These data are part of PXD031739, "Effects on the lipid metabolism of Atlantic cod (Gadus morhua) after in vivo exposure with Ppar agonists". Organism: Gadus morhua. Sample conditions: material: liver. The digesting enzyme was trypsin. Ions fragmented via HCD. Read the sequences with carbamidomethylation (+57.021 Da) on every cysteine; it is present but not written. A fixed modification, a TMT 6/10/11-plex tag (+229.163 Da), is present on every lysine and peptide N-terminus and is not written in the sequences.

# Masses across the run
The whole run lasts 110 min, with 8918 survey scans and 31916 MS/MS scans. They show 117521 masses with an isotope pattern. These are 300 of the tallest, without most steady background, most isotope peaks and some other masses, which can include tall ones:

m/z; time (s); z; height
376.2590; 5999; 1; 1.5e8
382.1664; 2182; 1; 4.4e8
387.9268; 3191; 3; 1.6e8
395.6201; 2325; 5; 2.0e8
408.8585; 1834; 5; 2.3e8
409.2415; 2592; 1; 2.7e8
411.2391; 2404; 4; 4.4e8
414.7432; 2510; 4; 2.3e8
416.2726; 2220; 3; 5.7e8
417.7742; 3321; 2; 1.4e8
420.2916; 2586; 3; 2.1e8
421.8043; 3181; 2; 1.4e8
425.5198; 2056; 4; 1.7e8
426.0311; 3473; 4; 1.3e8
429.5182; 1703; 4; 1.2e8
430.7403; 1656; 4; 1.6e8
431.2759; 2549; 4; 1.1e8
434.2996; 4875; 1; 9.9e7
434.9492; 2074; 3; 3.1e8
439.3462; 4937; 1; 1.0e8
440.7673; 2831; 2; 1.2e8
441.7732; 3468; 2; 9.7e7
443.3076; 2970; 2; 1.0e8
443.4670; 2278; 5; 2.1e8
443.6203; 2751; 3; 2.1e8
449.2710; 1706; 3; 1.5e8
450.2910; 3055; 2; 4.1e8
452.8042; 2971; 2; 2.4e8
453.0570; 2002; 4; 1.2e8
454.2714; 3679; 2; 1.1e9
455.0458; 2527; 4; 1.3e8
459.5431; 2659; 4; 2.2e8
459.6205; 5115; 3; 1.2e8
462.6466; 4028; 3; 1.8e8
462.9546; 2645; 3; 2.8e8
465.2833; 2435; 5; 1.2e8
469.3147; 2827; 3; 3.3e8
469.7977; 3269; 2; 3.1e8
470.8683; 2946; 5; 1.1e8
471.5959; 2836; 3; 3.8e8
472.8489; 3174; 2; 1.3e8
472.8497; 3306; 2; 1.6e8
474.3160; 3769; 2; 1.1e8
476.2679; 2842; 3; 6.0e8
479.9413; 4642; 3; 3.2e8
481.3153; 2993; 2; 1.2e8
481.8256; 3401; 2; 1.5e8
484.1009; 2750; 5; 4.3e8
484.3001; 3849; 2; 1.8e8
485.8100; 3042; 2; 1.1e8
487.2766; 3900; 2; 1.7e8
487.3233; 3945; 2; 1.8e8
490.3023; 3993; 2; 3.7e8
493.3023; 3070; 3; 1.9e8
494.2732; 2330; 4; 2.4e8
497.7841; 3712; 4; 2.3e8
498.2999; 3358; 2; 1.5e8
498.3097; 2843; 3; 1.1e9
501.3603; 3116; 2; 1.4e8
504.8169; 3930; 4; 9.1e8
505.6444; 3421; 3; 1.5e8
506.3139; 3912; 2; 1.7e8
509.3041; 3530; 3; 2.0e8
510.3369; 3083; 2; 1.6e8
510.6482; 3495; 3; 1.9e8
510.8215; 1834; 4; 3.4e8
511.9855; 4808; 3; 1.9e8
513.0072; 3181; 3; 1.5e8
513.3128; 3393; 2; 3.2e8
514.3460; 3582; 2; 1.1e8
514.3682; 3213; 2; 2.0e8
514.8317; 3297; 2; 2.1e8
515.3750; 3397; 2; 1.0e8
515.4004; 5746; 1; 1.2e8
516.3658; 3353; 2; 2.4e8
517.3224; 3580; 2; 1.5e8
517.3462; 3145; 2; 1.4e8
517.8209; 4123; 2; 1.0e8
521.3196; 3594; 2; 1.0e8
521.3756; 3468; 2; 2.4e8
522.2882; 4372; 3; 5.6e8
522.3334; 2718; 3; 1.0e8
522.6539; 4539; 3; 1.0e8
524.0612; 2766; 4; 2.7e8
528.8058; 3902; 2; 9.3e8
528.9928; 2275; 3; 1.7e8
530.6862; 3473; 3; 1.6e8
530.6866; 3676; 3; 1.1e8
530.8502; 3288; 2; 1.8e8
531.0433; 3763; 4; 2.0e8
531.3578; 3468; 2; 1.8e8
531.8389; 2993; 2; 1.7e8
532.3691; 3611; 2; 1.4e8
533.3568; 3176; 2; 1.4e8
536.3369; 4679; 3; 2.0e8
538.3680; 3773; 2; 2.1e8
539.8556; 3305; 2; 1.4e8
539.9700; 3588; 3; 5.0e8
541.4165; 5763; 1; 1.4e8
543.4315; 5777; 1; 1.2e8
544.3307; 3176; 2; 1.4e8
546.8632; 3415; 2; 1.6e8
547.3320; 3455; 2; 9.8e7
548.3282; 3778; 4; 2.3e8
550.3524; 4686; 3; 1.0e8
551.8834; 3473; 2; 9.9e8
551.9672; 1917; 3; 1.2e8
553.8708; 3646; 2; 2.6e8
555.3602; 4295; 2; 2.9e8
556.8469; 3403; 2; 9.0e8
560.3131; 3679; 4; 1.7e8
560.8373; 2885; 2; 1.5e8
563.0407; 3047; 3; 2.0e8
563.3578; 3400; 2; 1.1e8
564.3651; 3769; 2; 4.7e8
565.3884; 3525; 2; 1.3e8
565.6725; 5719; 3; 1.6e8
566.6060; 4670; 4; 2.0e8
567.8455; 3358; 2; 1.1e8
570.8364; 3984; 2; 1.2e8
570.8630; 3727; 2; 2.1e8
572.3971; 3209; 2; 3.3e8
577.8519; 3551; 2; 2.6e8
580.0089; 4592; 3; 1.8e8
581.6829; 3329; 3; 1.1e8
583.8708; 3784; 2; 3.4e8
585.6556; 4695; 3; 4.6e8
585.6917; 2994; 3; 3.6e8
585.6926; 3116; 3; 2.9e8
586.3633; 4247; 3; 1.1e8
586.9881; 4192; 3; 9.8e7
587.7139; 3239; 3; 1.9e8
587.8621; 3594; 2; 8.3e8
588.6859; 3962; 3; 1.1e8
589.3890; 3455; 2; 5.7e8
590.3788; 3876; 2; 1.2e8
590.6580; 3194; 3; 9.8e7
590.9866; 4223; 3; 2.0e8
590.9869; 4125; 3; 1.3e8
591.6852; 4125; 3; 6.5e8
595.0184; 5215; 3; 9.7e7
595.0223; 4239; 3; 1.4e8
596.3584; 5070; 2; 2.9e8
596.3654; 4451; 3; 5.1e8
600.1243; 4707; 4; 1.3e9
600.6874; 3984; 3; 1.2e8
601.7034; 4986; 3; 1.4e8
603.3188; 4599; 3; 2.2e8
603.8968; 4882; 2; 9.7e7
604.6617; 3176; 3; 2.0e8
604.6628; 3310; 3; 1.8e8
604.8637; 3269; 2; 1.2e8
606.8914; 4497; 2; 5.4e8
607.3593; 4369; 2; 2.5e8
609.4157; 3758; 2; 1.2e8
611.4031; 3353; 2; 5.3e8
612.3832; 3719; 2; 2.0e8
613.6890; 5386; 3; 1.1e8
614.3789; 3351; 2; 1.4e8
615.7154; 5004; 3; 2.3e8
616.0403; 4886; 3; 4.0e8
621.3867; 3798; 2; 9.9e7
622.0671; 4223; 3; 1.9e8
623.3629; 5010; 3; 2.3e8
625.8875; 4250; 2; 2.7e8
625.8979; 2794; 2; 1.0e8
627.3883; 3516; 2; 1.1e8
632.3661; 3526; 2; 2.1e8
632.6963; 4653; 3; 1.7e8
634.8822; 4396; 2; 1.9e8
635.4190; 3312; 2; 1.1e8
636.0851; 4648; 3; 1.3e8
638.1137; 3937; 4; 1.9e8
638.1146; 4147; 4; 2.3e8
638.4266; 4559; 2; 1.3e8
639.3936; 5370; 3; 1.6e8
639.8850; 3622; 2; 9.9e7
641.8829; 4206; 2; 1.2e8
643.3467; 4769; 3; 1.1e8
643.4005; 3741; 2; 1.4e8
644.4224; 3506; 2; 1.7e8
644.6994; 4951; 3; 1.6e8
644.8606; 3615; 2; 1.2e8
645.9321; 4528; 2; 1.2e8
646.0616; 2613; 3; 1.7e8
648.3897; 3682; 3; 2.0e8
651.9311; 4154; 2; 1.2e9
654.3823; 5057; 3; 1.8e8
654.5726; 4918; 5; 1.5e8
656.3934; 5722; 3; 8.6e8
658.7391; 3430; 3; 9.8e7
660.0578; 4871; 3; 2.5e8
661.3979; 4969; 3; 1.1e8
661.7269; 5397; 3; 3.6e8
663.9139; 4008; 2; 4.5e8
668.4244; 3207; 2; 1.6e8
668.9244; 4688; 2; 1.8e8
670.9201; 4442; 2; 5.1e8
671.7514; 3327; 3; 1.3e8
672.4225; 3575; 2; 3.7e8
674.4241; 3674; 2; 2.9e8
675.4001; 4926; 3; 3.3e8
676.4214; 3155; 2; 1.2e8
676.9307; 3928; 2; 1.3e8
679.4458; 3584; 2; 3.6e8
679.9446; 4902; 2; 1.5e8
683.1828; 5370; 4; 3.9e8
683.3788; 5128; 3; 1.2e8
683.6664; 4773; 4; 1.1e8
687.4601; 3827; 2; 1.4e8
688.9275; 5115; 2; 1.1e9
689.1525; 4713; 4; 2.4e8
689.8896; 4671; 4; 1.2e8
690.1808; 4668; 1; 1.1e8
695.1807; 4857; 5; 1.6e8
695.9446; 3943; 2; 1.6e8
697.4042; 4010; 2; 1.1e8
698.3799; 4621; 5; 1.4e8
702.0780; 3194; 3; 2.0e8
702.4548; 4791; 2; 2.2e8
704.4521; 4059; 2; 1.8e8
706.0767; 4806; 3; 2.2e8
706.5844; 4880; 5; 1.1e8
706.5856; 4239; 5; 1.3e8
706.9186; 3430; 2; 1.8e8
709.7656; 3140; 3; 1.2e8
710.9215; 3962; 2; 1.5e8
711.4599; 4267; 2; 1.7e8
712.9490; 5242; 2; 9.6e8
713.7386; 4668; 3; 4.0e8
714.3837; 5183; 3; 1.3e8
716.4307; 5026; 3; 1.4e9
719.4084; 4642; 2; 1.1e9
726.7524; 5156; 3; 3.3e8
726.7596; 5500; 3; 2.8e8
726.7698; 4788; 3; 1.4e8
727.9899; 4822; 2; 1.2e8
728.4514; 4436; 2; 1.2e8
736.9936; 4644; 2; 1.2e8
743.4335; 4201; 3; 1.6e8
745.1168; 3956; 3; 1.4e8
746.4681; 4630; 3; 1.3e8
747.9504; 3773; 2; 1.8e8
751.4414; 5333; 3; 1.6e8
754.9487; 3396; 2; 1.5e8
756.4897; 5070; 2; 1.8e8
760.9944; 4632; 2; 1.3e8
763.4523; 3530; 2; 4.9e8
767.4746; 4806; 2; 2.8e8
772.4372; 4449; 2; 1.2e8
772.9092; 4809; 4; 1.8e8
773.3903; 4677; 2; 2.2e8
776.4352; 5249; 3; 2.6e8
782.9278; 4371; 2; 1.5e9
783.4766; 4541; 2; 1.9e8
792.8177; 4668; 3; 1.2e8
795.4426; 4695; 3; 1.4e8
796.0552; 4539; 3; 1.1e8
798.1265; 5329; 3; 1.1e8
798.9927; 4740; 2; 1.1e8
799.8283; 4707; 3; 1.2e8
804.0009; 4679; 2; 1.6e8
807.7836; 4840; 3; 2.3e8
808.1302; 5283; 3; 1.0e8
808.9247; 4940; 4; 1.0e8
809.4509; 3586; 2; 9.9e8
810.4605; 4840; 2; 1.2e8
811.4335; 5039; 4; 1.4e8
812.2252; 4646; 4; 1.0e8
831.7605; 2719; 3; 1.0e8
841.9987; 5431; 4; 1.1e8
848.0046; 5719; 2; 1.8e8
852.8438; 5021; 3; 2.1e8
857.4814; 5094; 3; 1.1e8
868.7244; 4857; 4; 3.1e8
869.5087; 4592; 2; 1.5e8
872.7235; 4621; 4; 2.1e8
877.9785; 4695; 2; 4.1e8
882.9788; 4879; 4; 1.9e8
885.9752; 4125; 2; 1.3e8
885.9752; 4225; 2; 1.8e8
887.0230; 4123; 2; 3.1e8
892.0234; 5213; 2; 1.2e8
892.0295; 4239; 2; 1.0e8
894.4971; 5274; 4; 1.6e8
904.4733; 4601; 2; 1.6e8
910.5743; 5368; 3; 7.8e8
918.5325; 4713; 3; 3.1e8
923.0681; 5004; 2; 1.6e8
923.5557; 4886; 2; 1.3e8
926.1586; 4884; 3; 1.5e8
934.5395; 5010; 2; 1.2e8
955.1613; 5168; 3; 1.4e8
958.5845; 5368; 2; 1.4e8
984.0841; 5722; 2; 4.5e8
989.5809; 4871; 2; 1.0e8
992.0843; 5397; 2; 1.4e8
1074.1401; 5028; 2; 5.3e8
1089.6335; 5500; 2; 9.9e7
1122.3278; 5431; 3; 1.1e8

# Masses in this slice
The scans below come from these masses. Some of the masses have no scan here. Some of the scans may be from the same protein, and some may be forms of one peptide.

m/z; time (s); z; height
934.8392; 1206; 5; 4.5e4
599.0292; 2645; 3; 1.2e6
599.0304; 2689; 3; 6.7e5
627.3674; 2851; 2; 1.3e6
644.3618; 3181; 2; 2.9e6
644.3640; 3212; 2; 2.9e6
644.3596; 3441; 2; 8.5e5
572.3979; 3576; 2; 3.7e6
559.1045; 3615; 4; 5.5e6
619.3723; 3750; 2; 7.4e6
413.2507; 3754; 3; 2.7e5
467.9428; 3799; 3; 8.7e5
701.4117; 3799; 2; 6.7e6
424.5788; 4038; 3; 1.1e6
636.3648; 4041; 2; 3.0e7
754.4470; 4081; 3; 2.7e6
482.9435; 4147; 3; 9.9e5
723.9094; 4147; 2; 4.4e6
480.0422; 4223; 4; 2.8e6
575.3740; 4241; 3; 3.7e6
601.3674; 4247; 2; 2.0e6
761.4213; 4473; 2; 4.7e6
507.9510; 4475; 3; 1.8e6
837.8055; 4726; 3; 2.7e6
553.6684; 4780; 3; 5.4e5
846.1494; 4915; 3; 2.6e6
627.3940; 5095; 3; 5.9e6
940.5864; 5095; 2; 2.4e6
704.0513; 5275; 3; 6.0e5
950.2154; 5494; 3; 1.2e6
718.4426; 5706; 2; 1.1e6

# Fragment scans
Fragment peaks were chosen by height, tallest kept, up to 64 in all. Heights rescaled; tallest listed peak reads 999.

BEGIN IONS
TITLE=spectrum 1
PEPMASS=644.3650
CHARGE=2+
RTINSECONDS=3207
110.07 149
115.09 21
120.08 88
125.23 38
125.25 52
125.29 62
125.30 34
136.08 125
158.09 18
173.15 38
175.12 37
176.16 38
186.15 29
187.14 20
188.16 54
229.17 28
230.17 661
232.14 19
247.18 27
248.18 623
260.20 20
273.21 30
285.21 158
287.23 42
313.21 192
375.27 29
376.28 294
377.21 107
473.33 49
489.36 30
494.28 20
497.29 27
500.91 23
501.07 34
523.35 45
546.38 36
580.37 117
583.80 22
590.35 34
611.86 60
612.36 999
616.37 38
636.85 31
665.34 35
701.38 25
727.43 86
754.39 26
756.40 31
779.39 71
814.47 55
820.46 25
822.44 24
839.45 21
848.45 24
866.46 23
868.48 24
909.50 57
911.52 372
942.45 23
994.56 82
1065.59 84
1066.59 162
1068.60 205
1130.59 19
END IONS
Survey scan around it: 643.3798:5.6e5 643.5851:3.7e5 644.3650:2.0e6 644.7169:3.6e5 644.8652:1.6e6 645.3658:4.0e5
Best match: M[+15.9949]PSFGFK
Est. probability: 99%
Competing matches: -
Peak identities:
612.36  precursor-CH4SO++
230.17  whole tag
911.52  y6
376.28  y1
580.37  y3
377.21  b1
120.08  imm(F)
727.43  y4
814.47  y5
523.35  y2
497.29  b3-CH4SO
701.38  b5-CH4SO
848.45  b6-CH4SO

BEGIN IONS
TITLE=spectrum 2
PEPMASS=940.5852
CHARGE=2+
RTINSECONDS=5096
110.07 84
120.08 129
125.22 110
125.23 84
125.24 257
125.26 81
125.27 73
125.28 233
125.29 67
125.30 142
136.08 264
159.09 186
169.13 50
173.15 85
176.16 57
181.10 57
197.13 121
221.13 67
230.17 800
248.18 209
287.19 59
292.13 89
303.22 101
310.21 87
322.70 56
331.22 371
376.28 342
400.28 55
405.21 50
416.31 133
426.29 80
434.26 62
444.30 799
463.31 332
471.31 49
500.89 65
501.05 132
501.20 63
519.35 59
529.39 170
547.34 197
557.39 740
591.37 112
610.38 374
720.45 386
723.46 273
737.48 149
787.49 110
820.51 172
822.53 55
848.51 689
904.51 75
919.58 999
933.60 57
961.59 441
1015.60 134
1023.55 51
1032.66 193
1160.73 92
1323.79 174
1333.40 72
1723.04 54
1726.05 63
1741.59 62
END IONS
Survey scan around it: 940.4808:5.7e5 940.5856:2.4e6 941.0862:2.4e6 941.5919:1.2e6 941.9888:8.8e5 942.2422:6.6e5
Best match: TLIYQLPVIFSK
Est. probability: 99%
Competing matches: -
Peak identities:
919.58  y6
230.17  whole tag
444.30  b2
557.39  b3
848.51  b5
961.59  b6
720.45  b4
610.38  y3
331.22  b1
376.28  y1
463.31  y2
723.46  y4
136.08  imm(Y)
1032.66  y7
1323.79  y9
820.51  a5
529.39  a3
416.31  a2
120.08  imm(F)
197.13  PV internal
303.22  a1
1160.73  y8
292.13  YQ internal
310.21  LPV internal
426.29  b2-H2O
933.60  a6
822.53  y5
169.13  PV-CO internal
405.21  IYQ internal

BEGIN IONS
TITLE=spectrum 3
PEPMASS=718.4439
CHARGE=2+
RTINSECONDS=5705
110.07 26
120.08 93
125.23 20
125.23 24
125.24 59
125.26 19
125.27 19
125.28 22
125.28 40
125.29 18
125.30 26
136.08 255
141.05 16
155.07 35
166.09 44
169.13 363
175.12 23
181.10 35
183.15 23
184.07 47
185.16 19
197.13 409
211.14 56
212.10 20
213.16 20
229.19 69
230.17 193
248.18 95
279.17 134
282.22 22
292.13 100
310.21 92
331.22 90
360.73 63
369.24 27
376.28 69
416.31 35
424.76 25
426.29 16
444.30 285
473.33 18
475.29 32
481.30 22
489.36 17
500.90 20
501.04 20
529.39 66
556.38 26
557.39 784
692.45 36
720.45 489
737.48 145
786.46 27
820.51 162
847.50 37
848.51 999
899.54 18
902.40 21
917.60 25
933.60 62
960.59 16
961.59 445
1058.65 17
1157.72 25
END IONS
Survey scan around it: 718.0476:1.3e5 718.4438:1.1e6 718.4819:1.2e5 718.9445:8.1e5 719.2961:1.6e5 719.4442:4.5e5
Against scan 2, this peptide measures about 444.28 Da lighter. Shared peaks include scan 2's b1, b2, b3, b4, b5 and b6. Moved by the same mass: that scan's y4 to 279.17 (y2 here), y6 to 475.29 (y4 here).
Best match: TLIYQLPVIF
Est. probability: 99%
Competing matches: -
Peak identities:
848.51  b5
557.39  b3
720.45  b4
961.59  b6
197.13  PV internal
169.13  PV-CO internal
444.30  b2
136.08  imm(Y)
230.17  whole tag
820.51  a5
279.17  y2
292.13  YQ internal
120.08  imm(F)
310.21  LPV internal
331.22  b1
529.39  a3
933.60  a6
211.14  LP internal
166.09  y1
692.45  a4
416.31  a2
475.29  y4
1157.72  b8
183.15  LP-CO internal
213.16  VI internal
185.16  VI-CO internal
1058.65  b7
426.29  b2-H2O

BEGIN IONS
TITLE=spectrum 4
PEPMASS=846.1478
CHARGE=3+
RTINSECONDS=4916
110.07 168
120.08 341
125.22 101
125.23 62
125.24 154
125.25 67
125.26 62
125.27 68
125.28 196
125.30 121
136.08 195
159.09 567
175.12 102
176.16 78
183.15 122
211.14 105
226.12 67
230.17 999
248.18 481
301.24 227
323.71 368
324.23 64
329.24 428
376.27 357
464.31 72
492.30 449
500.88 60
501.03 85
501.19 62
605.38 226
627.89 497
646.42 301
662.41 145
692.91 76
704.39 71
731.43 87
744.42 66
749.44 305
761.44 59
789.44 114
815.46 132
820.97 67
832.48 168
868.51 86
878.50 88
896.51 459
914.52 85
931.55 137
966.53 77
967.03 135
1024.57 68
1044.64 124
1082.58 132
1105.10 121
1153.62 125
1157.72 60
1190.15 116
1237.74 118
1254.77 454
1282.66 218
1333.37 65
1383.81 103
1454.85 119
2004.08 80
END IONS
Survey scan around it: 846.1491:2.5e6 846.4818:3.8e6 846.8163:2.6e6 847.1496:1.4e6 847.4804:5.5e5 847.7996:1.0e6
Best match: VYIGSFWAEPLLVADNRK
Est. probability: 99%
Competing matches: -
Peak identities:
230.17  whole tag
159.09  imm(W)
627.89  y9++
896.51  b6
1254.77  y9
492.30  b2
329.24  b1
323.71  y3++
376.27  y1
120.08  imm(F)
749.44  b5
646.42  y3
301.24  a1
605.38  b3
1282.66  b9
136.08  imm(Y)
832.48  y5
662.41  b4
931.55  y6
967.03  y15++ isotope
1082.58  b7
815.46  y5-NH3
1153.62  b8
1044.64  y7
183.15  PL-CO internal
1454.85  y11
1237.74  y9-NH3
211.14  PL internal
1383.81  y10
878.50  b6-H2O
731.43  b5-H2O
868.51  a6
914.52  y6-NH3
966.53  y15++
464.31  a2
820.97  y12++
744.42  y4-NH3
324.23  PLL internal
1157.72  y8
761.44  y4

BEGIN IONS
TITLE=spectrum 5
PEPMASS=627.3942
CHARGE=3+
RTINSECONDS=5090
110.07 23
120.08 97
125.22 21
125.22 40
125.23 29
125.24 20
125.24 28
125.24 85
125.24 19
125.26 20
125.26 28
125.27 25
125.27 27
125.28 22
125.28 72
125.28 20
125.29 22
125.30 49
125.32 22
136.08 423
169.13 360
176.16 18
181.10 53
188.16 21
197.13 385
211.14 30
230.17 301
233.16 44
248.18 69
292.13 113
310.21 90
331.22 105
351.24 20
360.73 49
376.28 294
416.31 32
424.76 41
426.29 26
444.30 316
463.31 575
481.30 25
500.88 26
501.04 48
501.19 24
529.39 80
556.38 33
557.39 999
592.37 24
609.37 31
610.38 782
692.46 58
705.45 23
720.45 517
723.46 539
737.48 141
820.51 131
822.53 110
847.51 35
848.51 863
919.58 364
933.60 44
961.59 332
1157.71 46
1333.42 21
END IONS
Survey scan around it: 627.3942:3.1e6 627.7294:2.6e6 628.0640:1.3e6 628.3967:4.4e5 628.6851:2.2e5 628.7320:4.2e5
The same neutral mass as scan 2, at another charge and at about the same time. Shared peaks include scan 2's b5, b6, y1, y2, y3, y4, y5 and y6.
Best match: TLIYQLPVIFSK
Est. probability: 99%
Competing matches: -
Peak identities:
557.39  b3
848.51  b5
610.38  y3
463.31  y2
723.46  y4
720.45  b4
136.08  imm(Y)
197.13  PV internal
919.58  y6
169.13  PV-CO internal
961.59  b6
444.30  b2
230.17  whole tag
376.28  y1
820.51  a5
292.13  YQ internal
822.53  y5
331.22  b1
120.08  imm(F)
310.21  LPV internal
529.39  a3
692.46  a4
1157.71  b8
933.60  a6
416.31  a2
211.14  LP internal
426.29  b2-H2O
592.37  y3-H2O
705.45  y4-H2O

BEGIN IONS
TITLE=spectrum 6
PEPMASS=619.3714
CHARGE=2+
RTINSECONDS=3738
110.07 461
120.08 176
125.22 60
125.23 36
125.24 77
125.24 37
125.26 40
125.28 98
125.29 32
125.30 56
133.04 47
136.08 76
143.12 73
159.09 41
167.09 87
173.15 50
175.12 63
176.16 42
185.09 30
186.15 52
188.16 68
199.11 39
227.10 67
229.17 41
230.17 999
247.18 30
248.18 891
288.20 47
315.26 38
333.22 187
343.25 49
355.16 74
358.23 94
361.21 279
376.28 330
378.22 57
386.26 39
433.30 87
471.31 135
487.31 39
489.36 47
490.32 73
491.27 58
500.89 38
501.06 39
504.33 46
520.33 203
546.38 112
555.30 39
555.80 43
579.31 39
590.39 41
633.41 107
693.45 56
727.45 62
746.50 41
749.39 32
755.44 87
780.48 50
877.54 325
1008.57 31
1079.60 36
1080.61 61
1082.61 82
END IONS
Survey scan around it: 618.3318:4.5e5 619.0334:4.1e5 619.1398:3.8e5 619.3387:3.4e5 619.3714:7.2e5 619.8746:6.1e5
Best match: MPSFGIK
Est. probability: 99%
Competing matches: -
Peak identities:
230.17  whole tag
376.28  y1
877.54  y6
361.21  b1
333.22  a1
120.08  imm(F)
546.38  y3
693.45  y4
780.48  y5
489.36  y2
749.39  b5

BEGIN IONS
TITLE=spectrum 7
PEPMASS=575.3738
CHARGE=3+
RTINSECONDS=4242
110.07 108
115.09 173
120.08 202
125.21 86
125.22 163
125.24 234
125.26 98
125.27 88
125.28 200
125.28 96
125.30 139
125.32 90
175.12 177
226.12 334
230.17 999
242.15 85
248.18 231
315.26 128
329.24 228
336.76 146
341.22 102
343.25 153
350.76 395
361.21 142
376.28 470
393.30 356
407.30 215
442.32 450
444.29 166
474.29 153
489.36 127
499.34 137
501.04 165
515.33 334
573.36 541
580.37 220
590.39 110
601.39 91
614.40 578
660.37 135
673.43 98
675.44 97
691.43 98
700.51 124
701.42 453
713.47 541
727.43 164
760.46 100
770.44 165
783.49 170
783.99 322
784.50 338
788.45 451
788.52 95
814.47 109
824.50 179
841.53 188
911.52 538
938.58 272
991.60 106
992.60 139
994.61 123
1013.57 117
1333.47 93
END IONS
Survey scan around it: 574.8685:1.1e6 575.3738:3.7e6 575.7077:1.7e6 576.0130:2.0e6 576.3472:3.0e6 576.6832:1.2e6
Best match: IKIPSFGFK
Est. probability: 99%
Competing matches: -
Peak identities:
230.17  whole tag
911.52  y6
376.28  y1
350.76  b2++
580.37  y3
407.30  b3++
120.08  imm(F)
727.43  y4
343.25  b1
499.34  b5++
315.26  a1
700.51  b2
814.47  y5
691.43  y8++
601.39  b7++
Probable co-eluting peptide: VLMQSPQVVAAVVR (3+, m/z 576.01): y1 175.12, b2 442.32, y4 444.29, y5 515.33, b3 573.36, y6 614.40, b4 701.42, y7 713.47, b5 788.45, y8 841.53, y9 938.58, b7 1013.57

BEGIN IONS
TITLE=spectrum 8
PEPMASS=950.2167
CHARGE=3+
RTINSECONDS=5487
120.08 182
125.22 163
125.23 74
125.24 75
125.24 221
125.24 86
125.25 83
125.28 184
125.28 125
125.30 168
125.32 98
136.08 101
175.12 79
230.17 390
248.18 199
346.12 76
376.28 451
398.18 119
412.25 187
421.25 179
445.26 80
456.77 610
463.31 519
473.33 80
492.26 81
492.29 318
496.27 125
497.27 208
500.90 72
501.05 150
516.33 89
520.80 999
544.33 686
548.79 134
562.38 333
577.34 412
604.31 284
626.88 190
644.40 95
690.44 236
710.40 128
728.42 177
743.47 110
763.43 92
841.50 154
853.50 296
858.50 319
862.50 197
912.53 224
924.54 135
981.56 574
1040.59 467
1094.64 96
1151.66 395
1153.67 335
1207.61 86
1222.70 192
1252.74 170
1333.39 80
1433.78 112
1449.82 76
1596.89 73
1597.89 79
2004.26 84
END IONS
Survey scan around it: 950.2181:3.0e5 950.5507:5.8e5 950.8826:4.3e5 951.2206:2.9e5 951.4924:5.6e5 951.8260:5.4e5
Best match: AGSVPSLAAGLVFGGLAGLGAYQVSK
Est. probability: 99%
Competing matches: -
Peak identities:
544.33  b4
981.56  y7
463.31  y2
1040.59  b10
376.28  y1
1151.66  y9
230.17  whole tag
1153.67  b11
562.38  y3
853.50  y5
690.44  y4
912.53  b8
497.27  PSLAAG internal
1222.70  y10
120.08  imm(F)
728.42  b6
1252.74  b12
841.50  b7
924.54  y6
710.40  b6-H2O
136.08  imm(Y)
1094.64  y8
516.33  a4
445.26  b3
1597.89  y14 isotope
1449.82  y13
1596.89  y14

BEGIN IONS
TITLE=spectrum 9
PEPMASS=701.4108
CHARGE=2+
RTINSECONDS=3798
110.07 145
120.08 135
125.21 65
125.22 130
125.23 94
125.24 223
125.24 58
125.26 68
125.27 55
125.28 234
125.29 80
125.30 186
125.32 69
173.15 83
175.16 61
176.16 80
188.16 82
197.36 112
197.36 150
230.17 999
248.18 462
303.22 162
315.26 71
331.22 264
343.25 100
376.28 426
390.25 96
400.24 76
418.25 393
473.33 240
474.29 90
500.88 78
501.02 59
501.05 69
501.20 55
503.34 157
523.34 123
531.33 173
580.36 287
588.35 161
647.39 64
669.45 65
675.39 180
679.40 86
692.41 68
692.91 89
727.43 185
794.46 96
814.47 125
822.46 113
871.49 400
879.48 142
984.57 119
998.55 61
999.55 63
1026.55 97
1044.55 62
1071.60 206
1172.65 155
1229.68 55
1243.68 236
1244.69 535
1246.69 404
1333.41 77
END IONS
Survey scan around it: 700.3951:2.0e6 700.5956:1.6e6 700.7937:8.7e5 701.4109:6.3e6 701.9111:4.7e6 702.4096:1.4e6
Best match: TSIGSFGFK
Est. probability: 99%
Competing matches: -
Peak identities:
230.17  whole tag
376.28  y1
871.49  y6
418.25  b2
580.36  y3
331.22  b1
1071.60  y8
727.43  y4
675.39  b5
531.33  b3
303.22  a1
588.35  b4
503.34  a3
879.48  b7
120.08  imm(F)
814.47  y5
523.34  y2
984.57  y7
822.46  b6
1026.55  b8
390.25  a2
794.46  a6
692.91  precursor-H2O++ isotope
400.24  b2-H2O
692.41  precursor-H2O++
647.39  a5
999.55  a8 isotope
998.55  a8

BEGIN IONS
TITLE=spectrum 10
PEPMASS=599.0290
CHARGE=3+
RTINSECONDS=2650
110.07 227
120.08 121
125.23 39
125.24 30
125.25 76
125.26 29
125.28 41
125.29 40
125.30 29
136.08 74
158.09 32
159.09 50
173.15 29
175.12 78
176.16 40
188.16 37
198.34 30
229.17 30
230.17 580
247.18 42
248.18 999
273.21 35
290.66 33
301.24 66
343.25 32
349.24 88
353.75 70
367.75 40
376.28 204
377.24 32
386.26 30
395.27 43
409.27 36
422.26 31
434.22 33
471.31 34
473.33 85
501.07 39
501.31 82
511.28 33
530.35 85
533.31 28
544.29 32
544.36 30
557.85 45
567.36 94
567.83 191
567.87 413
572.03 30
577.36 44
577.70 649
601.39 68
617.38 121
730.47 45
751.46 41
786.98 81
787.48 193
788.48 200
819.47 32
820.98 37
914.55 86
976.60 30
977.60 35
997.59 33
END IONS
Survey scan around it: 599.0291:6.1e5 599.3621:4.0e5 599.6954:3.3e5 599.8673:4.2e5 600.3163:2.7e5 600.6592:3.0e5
Best match: FKM[+15.9949]PSLSGPK
Est. probability: 45%
Competing matches: FKM[+15.9949]PSISGPK (prob. 45%)
Leucine and isoleucine cannot be told apart here.
Peak identities under the best match:
577.70  precursor-CH4SO+++
230.17  whole tag
376.28  y1
617.38  y4
120.08  imm(F)
349.24  a1
914.55  y7
473.33  y2
530.35  y3
730.47  y5
367.75  b2++
997.59  y8-CH4SO
377.24  b1
533.31  b5++

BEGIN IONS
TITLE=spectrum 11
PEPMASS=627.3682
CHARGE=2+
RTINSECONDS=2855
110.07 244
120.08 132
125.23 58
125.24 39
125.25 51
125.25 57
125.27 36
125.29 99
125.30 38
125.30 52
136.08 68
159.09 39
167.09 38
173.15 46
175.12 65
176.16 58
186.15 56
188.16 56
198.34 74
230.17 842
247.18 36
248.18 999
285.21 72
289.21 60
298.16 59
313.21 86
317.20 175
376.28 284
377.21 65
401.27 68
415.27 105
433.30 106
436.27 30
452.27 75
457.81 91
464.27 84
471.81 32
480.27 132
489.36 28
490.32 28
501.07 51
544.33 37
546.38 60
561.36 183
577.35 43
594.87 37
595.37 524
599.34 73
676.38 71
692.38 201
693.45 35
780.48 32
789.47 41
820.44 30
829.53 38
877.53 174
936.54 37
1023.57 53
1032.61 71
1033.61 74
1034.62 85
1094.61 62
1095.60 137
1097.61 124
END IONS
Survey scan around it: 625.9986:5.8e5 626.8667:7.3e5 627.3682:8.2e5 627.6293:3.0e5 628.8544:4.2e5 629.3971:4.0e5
Compared with scan 6, this peptide measures about 15.99 Da heavier. Shared peaks include scan 6's y1, y2, y3, y4, y5 and y6. Moved by the same mass: scan 6's b1 to 377.21.
Best match: M[+15.9949]PSFGIK
Est. probability: 90%
Competing matches: -
Peak identities:
230.17  whole tag
595.37  precursor-CH4SO++
376.28  y1
877.53  y6
120.08  imm(F)
377.21  b1
546.38  y3
693.45  y4
780.48  y5
489.36  y2
Probable co-eluting peptide: SFLDQGK (2+, m/z 626.87): y2 433.30, b2 464.27, y3 561.36, b3 577.35, y4 676.38, b4 692.38, y5 789.47, b5 820.44, y6 936.54

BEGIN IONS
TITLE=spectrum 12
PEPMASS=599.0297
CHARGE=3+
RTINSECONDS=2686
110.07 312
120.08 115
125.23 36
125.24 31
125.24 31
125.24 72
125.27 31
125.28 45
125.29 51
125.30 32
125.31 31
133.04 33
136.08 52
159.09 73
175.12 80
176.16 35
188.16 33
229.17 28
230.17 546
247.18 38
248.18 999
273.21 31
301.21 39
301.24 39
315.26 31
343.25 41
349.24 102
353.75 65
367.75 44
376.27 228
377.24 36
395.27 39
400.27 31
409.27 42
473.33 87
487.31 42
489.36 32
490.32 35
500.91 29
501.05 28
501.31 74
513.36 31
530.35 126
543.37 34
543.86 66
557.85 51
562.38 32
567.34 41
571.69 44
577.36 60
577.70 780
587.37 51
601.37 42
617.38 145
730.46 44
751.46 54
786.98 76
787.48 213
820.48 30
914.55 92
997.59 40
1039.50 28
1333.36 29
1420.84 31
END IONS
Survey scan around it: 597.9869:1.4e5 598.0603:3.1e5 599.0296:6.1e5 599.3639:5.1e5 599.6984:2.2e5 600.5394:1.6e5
Best match: FKM[+15.9949]PSLSGPK
Est. probability: 50%
Competing matches: FKM[+15.9949]PSISGPK (prob. 50%)
Leucine and isoleucine cannot be told apart here.
Peak identities under the best match:
577.70  precursor-CH4SO+++
230.17  whole tag
376.27  y1
617.38  y4
530.35  y3
120.08  imm(F)
349.24  a1
914.55  y7
473.33  y2
730.46  y5
367.75  b2++
997.59  y8-CH4SO
377.24  b1

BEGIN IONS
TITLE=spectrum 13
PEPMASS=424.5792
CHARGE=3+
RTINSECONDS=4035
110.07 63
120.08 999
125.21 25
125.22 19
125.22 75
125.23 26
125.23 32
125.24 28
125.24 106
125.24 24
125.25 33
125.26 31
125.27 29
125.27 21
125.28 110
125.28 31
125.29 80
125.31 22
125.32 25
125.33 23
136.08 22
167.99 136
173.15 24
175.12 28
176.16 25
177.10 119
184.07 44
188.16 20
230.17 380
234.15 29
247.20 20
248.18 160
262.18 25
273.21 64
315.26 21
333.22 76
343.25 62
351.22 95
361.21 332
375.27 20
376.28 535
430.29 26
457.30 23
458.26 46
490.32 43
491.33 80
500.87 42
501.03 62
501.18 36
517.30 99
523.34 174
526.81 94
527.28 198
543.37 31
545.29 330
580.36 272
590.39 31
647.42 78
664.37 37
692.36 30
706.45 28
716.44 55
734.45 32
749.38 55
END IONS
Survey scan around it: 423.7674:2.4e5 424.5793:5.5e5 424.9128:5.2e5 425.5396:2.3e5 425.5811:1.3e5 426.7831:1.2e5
Compared with scan 1, the neutral mass is about 16.00 Da lighter. Shared peaks include that scan's y1, y2 and y3. Shifted by that mass: scan 1's b1 to 361.21.
Best match: MPSFGFK
Est. probability: 99%
Competing matches: -
Peak identities:
120.08  imm(F)
376.28  y1
230.17  whole tag
361.21  b1
545.29  b3
580.36  y3
527.28  b3-H2O
523.34  y2
517.30  a3
333.22  a1
749.38  b5
458.26  b2
664.37  a4
692.36  b4

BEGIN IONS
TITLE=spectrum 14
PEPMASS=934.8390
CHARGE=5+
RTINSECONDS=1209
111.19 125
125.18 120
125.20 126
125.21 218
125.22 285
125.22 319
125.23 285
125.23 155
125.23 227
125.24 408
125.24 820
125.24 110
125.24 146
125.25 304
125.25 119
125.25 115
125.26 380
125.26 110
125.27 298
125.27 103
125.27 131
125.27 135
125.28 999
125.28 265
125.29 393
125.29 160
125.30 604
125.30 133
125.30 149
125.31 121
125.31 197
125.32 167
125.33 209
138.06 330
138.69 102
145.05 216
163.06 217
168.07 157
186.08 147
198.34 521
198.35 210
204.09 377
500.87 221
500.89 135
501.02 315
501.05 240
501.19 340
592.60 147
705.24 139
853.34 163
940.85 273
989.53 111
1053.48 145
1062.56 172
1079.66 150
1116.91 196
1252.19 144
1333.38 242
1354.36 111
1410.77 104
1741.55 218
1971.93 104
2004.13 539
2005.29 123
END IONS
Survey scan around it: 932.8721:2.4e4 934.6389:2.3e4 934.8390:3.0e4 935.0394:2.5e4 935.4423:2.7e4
Best match: unidentified

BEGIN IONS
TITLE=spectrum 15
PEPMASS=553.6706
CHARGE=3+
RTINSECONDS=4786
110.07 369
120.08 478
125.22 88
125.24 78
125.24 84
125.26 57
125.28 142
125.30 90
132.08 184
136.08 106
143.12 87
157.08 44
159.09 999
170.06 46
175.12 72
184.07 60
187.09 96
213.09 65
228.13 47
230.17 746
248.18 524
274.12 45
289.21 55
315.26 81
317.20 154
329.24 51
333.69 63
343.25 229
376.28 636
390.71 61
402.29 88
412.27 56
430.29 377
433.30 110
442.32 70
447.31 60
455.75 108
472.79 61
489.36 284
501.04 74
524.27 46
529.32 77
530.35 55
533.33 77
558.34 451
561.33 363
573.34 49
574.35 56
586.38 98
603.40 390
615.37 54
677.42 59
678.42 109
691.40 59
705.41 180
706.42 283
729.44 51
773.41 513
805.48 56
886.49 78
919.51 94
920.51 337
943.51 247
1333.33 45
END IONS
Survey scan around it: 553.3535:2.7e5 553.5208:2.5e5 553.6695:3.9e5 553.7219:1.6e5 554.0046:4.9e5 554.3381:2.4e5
Best match: LSMPDLGINLK
Est. probability: 99%
Competing matches: -
Peak identities:
230.17  whole tag
376.28  y1
773.41  b5
603.40  y3
430.29  b2
561.33  b3
489.36  y2
943.51  b7
343.25  b1
586.38  y3-NH3
402.29  a2
315.26  a1
886.49  b6
533.33  a3
412.27  b2-H2O

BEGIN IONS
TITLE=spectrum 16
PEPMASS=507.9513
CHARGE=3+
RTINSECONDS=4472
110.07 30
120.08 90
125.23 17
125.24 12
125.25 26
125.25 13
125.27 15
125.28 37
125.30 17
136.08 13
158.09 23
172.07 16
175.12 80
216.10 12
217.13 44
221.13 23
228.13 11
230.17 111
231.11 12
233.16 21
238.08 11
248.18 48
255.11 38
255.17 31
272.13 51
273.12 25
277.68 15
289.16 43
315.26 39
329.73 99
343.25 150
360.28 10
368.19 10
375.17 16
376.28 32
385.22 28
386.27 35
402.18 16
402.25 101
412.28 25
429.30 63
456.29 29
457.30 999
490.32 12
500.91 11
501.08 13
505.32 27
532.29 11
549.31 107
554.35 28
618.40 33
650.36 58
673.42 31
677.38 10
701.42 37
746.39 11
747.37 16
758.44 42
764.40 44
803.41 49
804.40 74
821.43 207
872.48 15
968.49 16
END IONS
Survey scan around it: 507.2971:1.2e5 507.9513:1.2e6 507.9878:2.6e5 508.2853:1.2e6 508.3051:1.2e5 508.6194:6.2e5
Best match: LNPFGNTFLNR
Est. probability: 99%
Competing matches: -
Peak identities:
457.30  b2
821.43  y7
343.25  b1
230.17  whole tag
549.31  y4
402.25  y3
120.08  imm(F)
175.12  y1
804.40  y7-NH3
429.30  a2
650.36  y5
272.13  y2-NH3
803.41  y7-H2O
764.40  y6
289.16  y2
758.44  b5
315.26  a1
255.11  GNT-H2O internal
701.42  b4
673.42  a4
385.22  y3-NH3
554.35  b3
273.12  GNT internal
158.09  y1-NH3
747.37  y6-NH3
968.49  y8
172.07  GN internal
872.48  b6
216.10  NT internal
746.39  y6-H2O
228.13  LN internal
532.29  y4-NH3

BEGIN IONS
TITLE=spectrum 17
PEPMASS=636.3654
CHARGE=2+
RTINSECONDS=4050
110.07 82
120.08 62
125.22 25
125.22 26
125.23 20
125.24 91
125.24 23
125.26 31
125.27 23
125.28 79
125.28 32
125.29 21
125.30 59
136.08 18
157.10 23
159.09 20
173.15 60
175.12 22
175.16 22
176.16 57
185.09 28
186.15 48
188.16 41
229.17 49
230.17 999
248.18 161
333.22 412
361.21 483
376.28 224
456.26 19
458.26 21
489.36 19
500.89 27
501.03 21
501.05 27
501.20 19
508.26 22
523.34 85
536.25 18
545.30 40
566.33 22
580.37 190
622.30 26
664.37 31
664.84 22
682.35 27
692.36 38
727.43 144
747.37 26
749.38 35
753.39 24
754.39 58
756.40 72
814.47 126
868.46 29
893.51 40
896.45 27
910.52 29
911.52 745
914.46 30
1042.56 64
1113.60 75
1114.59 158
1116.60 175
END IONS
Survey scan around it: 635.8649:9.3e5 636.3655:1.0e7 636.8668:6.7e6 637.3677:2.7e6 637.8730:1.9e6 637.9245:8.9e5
The same neutral mass as scan 13, at another charge and at about the same time. Recurring here: scan 13's b1, b2, b3, b4, b5, y1, y2 and y3.
Best match: MPSFGFK
Est. probability: 99%
Competing matches: -
Peak identities:
230.17  whole tag
911.52  y6
361.21  b1
333.22  a1
376.28  y1
580.37  y3
727.43  y4
814.47  y5
523.34  y2
120.08  imm(F)
893.51  y6-H2O
545.30  b3
692.36  b4
749.38  b5
664.37  a4
868.46  a6
185.09  PS internal
896.45  b6
157.10  PS-CO internal
458.26  b2
456.26  y6++
536.25  PSFGF internal

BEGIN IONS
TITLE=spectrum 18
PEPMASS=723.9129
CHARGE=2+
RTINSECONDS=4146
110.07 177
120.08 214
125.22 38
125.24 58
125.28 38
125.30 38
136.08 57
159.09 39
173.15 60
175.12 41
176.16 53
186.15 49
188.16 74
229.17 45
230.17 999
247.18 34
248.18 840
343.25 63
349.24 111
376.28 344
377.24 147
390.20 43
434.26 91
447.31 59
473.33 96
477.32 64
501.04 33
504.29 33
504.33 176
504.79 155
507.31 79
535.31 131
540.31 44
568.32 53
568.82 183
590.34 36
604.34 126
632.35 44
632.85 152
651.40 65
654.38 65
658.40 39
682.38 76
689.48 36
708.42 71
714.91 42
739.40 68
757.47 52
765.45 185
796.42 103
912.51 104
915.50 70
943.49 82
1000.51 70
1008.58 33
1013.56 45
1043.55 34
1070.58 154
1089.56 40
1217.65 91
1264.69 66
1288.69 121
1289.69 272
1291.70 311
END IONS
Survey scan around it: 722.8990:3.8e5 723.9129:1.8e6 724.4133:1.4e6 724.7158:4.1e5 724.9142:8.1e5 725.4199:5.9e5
Best match: FGTFGGFGAK
Est. probability: 99%
Competing matches: -
Peak identities:
230.17  whole tag
376.28  y1
120.08  imm(F)
765.45  y6
504.33  y3
1070.58  y9
377.24  b1
535.31  b3
349.24  a1
912.51  y7
796.42  b6
434.26  b2
943.49  b7
507.31  a3
682.38  b4
708.42  y5
915.50  a7
1000.51  b8
739.40  b5
651.40  y4
654.38  a4
447.31  y2
1013.56  y8
714.91  precursor-H2O++

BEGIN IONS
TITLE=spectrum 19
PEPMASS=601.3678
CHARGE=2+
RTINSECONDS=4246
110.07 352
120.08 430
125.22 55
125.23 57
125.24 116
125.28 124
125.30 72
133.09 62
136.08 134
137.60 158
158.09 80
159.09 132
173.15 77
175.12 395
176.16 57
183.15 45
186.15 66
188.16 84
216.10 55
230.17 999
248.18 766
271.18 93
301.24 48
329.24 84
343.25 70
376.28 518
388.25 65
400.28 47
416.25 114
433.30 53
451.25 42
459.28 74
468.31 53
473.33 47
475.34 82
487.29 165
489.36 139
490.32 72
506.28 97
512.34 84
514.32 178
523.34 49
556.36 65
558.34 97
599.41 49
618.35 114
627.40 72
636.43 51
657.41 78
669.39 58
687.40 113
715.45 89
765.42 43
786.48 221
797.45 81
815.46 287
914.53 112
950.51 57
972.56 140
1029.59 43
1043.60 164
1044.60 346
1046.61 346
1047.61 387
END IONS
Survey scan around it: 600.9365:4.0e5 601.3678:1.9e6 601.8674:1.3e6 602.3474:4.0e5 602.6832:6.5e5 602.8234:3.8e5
Best match: WALSQVLR
Est. probability: 90%
Competing matches: -
Peak identities:
230.17  whole tag
175.12  y1
815.46  b5
786.48  y7
487.29  b2
159.09  imm(W)
416.25  b1
687.40  b4
914.53  b6
271.18  y2-NH3
715.45  y6
797.45  b5-H2O
158.09  y1-NH3
388.25  a1
669.39  b4-H2O

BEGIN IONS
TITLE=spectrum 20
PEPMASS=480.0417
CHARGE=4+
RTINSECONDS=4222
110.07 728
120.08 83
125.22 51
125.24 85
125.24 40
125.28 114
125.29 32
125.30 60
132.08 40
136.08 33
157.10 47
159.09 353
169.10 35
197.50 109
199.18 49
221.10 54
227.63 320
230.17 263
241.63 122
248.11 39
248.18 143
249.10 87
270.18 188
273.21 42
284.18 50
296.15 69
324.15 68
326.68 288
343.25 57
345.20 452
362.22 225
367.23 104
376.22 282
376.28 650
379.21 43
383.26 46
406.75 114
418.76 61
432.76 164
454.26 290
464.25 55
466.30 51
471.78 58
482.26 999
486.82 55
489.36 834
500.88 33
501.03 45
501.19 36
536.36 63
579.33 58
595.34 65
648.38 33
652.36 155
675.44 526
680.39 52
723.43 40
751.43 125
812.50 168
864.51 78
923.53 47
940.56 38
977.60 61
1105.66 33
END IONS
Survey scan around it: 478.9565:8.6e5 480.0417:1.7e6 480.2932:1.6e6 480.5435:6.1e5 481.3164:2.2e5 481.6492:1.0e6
Best match: DHIGVLLQHWLK
Est. probability: 99%
Competing matches: -
Peak identities:
482.26  b2
489.36  y2
110.07  imm(H)
376.28  y1
675.44  y3
345.20  b1
159.09  imm(W)
454.26  a2
326.68  b4++
376.22  b5++
230.17  whole tag
270.18  IGV internal
812.50  y4
432.76  b6++
652.36  b4
751.43  b5
241.63  b2++
406.75  y4++
864.51  b6
296.15  HW-CO internal
324.15  HW internal
595.34  b3
977.60  b7
464.25  b2-H2O
157.10  GV internal
923.53  y5-NH3
383.26  IGVL internal
379.21  LQH internal
723.43  a5
940.56  y5
1105.66  b8

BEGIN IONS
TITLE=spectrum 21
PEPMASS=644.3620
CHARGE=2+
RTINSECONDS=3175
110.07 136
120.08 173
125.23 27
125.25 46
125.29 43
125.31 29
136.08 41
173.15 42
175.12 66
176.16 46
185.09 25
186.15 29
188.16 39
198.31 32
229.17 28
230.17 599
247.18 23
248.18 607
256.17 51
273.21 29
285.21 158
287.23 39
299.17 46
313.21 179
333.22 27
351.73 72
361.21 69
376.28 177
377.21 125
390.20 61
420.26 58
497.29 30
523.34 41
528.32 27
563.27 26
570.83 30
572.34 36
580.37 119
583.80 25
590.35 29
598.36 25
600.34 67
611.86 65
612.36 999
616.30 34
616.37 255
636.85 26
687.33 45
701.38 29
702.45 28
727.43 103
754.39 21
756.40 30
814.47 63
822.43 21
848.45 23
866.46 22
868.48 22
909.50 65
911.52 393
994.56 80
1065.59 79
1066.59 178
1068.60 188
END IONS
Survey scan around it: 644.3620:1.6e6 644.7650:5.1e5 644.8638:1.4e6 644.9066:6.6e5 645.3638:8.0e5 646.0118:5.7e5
The same precursor as scan 1. The peaks in common include that scan's b1, y1, y2, y3, y4, y5 and y6.
Best match: M[+15.9949]PSFGFK
Est. probability: 99%
Competing matches: -
Peak identities:
612.36  precursor-CH4SO++
230.17  whole tag
911.52  y6
376.28  y1
120.08  imm(F)
377.21  b1
580.37  y3
727.43  y4
814.47  y5
523.34  y2
497.29  b3-CH4SO
701.38  b5-CH4SO
848.45  b6-CH4SO

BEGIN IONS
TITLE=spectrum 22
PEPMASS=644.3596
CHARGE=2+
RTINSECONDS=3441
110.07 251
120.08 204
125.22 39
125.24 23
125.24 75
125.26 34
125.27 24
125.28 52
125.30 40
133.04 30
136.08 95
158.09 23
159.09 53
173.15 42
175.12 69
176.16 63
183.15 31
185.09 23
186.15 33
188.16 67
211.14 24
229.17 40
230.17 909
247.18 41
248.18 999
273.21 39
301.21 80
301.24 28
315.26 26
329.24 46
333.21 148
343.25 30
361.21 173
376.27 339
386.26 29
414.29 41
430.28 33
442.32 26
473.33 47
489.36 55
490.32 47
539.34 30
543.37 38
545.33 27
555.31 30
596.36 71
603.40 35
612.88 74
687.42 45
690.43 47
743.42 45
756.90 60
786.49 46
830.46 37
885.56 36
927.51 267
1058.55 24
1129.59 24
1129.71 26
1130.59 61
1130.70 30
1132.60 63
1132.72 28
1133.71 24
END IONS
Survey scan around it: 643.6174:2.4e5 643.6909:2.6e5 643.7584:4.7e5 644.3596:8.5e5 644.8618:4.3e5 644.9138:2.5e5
Best match: MPSFGYK
Est. probability: 95%
Competing matches: -
Peak identities:
230.17  whole tag
376.27  y1
927.51  y6
120.08  imm(F)
361.21  b1
333.21  a1
136.08  imm(Y)
596.36  y3
743.42  y4
830.46  y5
539.34  y2

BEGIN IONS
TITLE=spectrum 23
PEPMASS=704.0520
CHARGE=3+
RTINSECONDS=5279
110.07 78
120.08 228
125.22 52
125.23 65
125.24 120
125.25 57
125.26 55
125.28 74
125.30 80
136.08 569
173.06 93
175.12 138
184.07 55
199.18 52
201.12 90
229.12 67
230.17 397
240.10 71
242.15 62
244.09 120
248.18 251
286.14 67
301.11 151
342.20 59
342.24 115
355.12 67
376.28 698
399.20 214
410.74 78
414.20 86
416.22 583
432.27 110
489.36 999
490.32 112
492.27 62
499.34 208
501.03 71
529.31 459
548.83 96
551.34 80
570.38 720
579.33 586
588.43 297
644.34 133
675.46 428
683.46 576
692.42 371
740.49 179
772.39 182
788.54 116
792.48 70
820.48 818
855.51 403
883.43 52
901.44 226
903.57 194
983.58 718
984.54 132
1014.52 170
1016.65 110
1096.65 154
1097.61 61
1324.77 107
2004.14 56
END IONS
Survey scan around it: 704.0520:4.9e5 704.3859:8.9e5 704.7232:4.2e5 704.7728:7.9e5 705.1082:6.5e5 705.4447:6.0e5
Best match: TTFIQYLLEQDIPGSR
Est. probability: 99%
Competing matches: -
Peak identities:
820.48  b5
579.33  b3
416.22  y4
136.08  imm(Y)
529.31  y5
230.17  whole tag
692.42  b4
120.08  imm(F)
901.44  y8
399.20  y4-NH3
772.39  y7
1014.52  y9
175.12  y1
644.34  y6
432.27  b2
551.34  a3
792.48  a5
883.43  y8-H2O

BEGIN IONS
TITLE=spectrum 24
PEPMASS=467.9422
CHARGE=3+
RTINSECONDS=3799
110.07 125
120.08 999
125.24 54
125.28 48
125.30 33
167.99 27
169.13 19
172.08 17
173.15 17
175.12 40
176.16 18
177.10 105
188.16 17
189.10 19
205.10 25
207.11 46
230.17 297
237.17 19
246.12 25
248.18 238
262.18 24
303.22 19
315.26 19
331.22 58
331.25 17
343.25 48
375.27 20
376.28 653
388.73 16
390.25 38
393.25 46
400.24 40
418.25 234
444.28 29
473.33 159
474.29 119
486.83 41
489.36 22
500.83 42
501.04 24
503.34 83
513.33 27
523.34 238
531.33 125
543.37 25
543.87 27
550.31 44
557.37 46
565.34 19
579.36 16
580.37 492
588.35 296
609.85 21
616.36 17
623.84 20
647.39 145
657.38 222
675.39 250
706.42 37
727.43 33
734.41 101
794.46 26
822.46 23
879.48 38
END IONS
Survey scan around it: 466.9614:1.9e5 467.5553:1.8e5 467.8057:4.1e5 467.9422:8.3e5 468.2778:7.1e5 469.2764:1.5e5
The same neutral mass as scan 9, in a different charge state and at about the same time. Recurring here: that scan's b4, b5, b6, b7, y1, y2, y3 and y4.
Best match: TSIGSFGFK
Est. probability: 99%
Competing matches: -
Peak identities:
120.08  imm(F)
376.28  y1
580.37  y3
230.17  whole tag
588.35  b4
675.39  b5
523.34  y2
418.25  b2
657.38  b5-H2O
647.39  a5
531.33  b3
177.10  FG-CO internal
503.34  a3
331.22  b1
400.24  b2-H2O
390.25  a2
879.48  b7
727.43  y4
794.46  a6
205.10  FG internal
262.18  y2++
822.46  b6
303.22  a1

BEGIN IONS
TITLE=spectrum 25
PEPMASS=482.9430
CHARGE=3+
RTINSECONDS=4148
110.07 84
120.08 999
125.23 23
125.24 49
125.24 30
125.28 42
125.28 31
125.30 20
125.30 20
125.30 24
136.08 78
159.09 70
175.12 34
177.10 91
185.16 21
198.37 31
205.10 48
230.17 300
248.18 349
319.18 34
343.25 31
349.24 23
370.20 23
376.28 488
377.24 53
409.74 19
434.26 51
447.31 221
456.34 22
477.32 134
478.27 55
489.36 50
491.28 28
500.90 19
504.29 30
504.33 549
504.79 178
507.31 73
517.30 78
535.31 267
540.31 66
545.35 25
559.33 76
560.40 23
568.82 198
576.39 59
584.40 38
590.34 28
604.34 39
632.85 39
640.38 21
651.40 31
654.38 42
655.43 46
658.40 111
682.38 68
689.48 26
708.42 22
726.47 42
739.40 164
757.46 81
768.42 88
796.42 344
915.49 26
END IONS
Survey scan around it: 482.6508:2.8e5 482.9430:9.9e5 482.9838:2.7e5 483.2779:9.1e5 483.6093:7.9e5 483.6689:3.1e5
Same neutral mass as scan 18, at another charge and at about the same time. The peaks in common include that scan's b4, b5, b6, y1, y2, y3, y4 and y5.
Best match: FGTFGGFGAK
Est. probability: 99%
Competing matches: -
Peak identities:
120.08  imm(F)
504.33  y3
376.28  y1
796.42  b6
230.17  whole tag
535.31  b3
447.31  y2
739.40  b5
177.10  FG-CO internal
768.42  a6
517.30  b3-H2O
507.31  a3
682.38  b4
377.24  b1
434.26  b2
205.10  FG internal
654.38  a4
651.40  y4
349.24  a1
708.42  y5

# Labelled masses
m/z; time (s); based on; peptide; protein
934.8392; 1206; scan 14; unlabelled; -
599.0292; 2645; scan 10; FKM[+15.9949]PSLSGPK (I or L uncertain); AHNAK nucleoprotein (A0A8C5BC92)
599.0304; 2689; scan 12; FKM[+15.9949]PSLSGPK (I or L uncertain); AHNAK nucleoprotein (A0A8C5BC92)
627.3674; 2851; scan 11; M[+15.9949]PSFGIK; AHNAK nucleoprotein (A0A8C5BC92)
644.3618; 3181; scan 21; M[+15.9949]PSFGFK; AHNAK nucleoprotein (A0A8C5BC92)
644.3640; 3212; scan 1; M[+15.9949]PSFGFK; AHNAK nucleoprotein (A0A8C5BC92)
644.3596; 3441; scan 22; MPSFGYK; AHNAK nucleoprotein (A0A8C5BC92)
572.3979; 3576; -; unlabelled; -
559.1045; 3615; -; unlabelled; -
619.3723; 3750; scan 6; MPSFGIK; AHNAK nucleoprotein (A0A8C5BC92)
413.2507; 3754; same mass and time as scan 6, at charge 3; MPSFGIK; AHNAK nucleoprotein (A0A8C5BC92)
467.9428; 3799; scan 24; TSIGSFGFK; AHNAK nucleoprotein (A0A8C5BC92)
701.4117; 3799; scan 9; TSIGSFGFK; AHNAK nucleoprotein (A0A8C5BC92)
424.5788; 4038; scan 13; MPSFGFK; AHNAK nucleoprotein (A0A8C5BC92)
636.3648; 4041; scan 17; MPSFGFK; AHNAK nucleoprotein (A0A8C5BC92)
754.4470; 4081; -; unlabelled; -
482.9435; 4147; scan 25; FGTFGGFGAK; AHNAK nucleoprotein (A0A8C5BC92)
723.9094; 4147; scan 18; FGTFGGFGAK; AHNAK nucleoprotein (A0A8C5BC92)
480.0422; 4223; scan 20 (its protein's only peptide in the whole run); DHIGVLLQHWLK; Serine protease 59, putative (A0A8C5AZ34) (rests on one peptide)
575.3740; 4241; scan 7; IKIPSFGFK; AHNAK nucleoprotein (A0A8C5BC92)
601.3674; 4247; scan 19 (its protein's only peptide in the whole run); WALSQVLR; mgat1a (rests on one peptide)
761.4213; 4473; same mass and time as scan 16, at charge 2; LNPFGNTFLNR; ehd2b
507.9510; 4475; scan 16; LNPFGNTFLNR; ehd2b
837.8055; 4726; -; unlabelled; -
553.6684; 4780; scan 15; LSMPDLGINLK; AHNAK nucleoprotein (A0A8C5BC92)
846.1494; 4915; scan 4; VYIGSFWAEPLLVADNRK; ehd2b
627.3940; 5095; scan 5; TLIYQLPVIFSK; ehd2b
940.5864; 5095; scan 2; TLIYQLPVIFSK; ehd2b
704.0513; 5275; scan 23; TTFIQYLLEQDIPGSR; ehd2b
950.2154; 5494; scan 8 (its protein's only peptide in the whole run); AGSVPSLAAGLVFGGLAGLGAYQVSK; TMEM14C (rests on one peptide)
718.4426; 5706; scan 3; TLIYQLPVIF; ehd2b

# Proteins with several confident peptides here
- Scans 1, 6, 7, 9, 10, 11, 12, 13, 15, 17, 18, 21, 22, 24 and 25: 8 peptides of AHNAK nucleoprotein (A0A8C5BC92). These scans cover residues 453-461, 725-733, 779-788, 846-852, 1203-1209, 3107-3113, 6030-6040 and 6830-6839 of its 6897 residues.
- Scans 2, 3, 4, 5, 16 and 23: 5 peptides of Uncharacterized protein (ehd2b, A0A8C4ZGV8). These scans cover residues 70-85, 123-133, 256-273 and 334-345 of its 551 residues.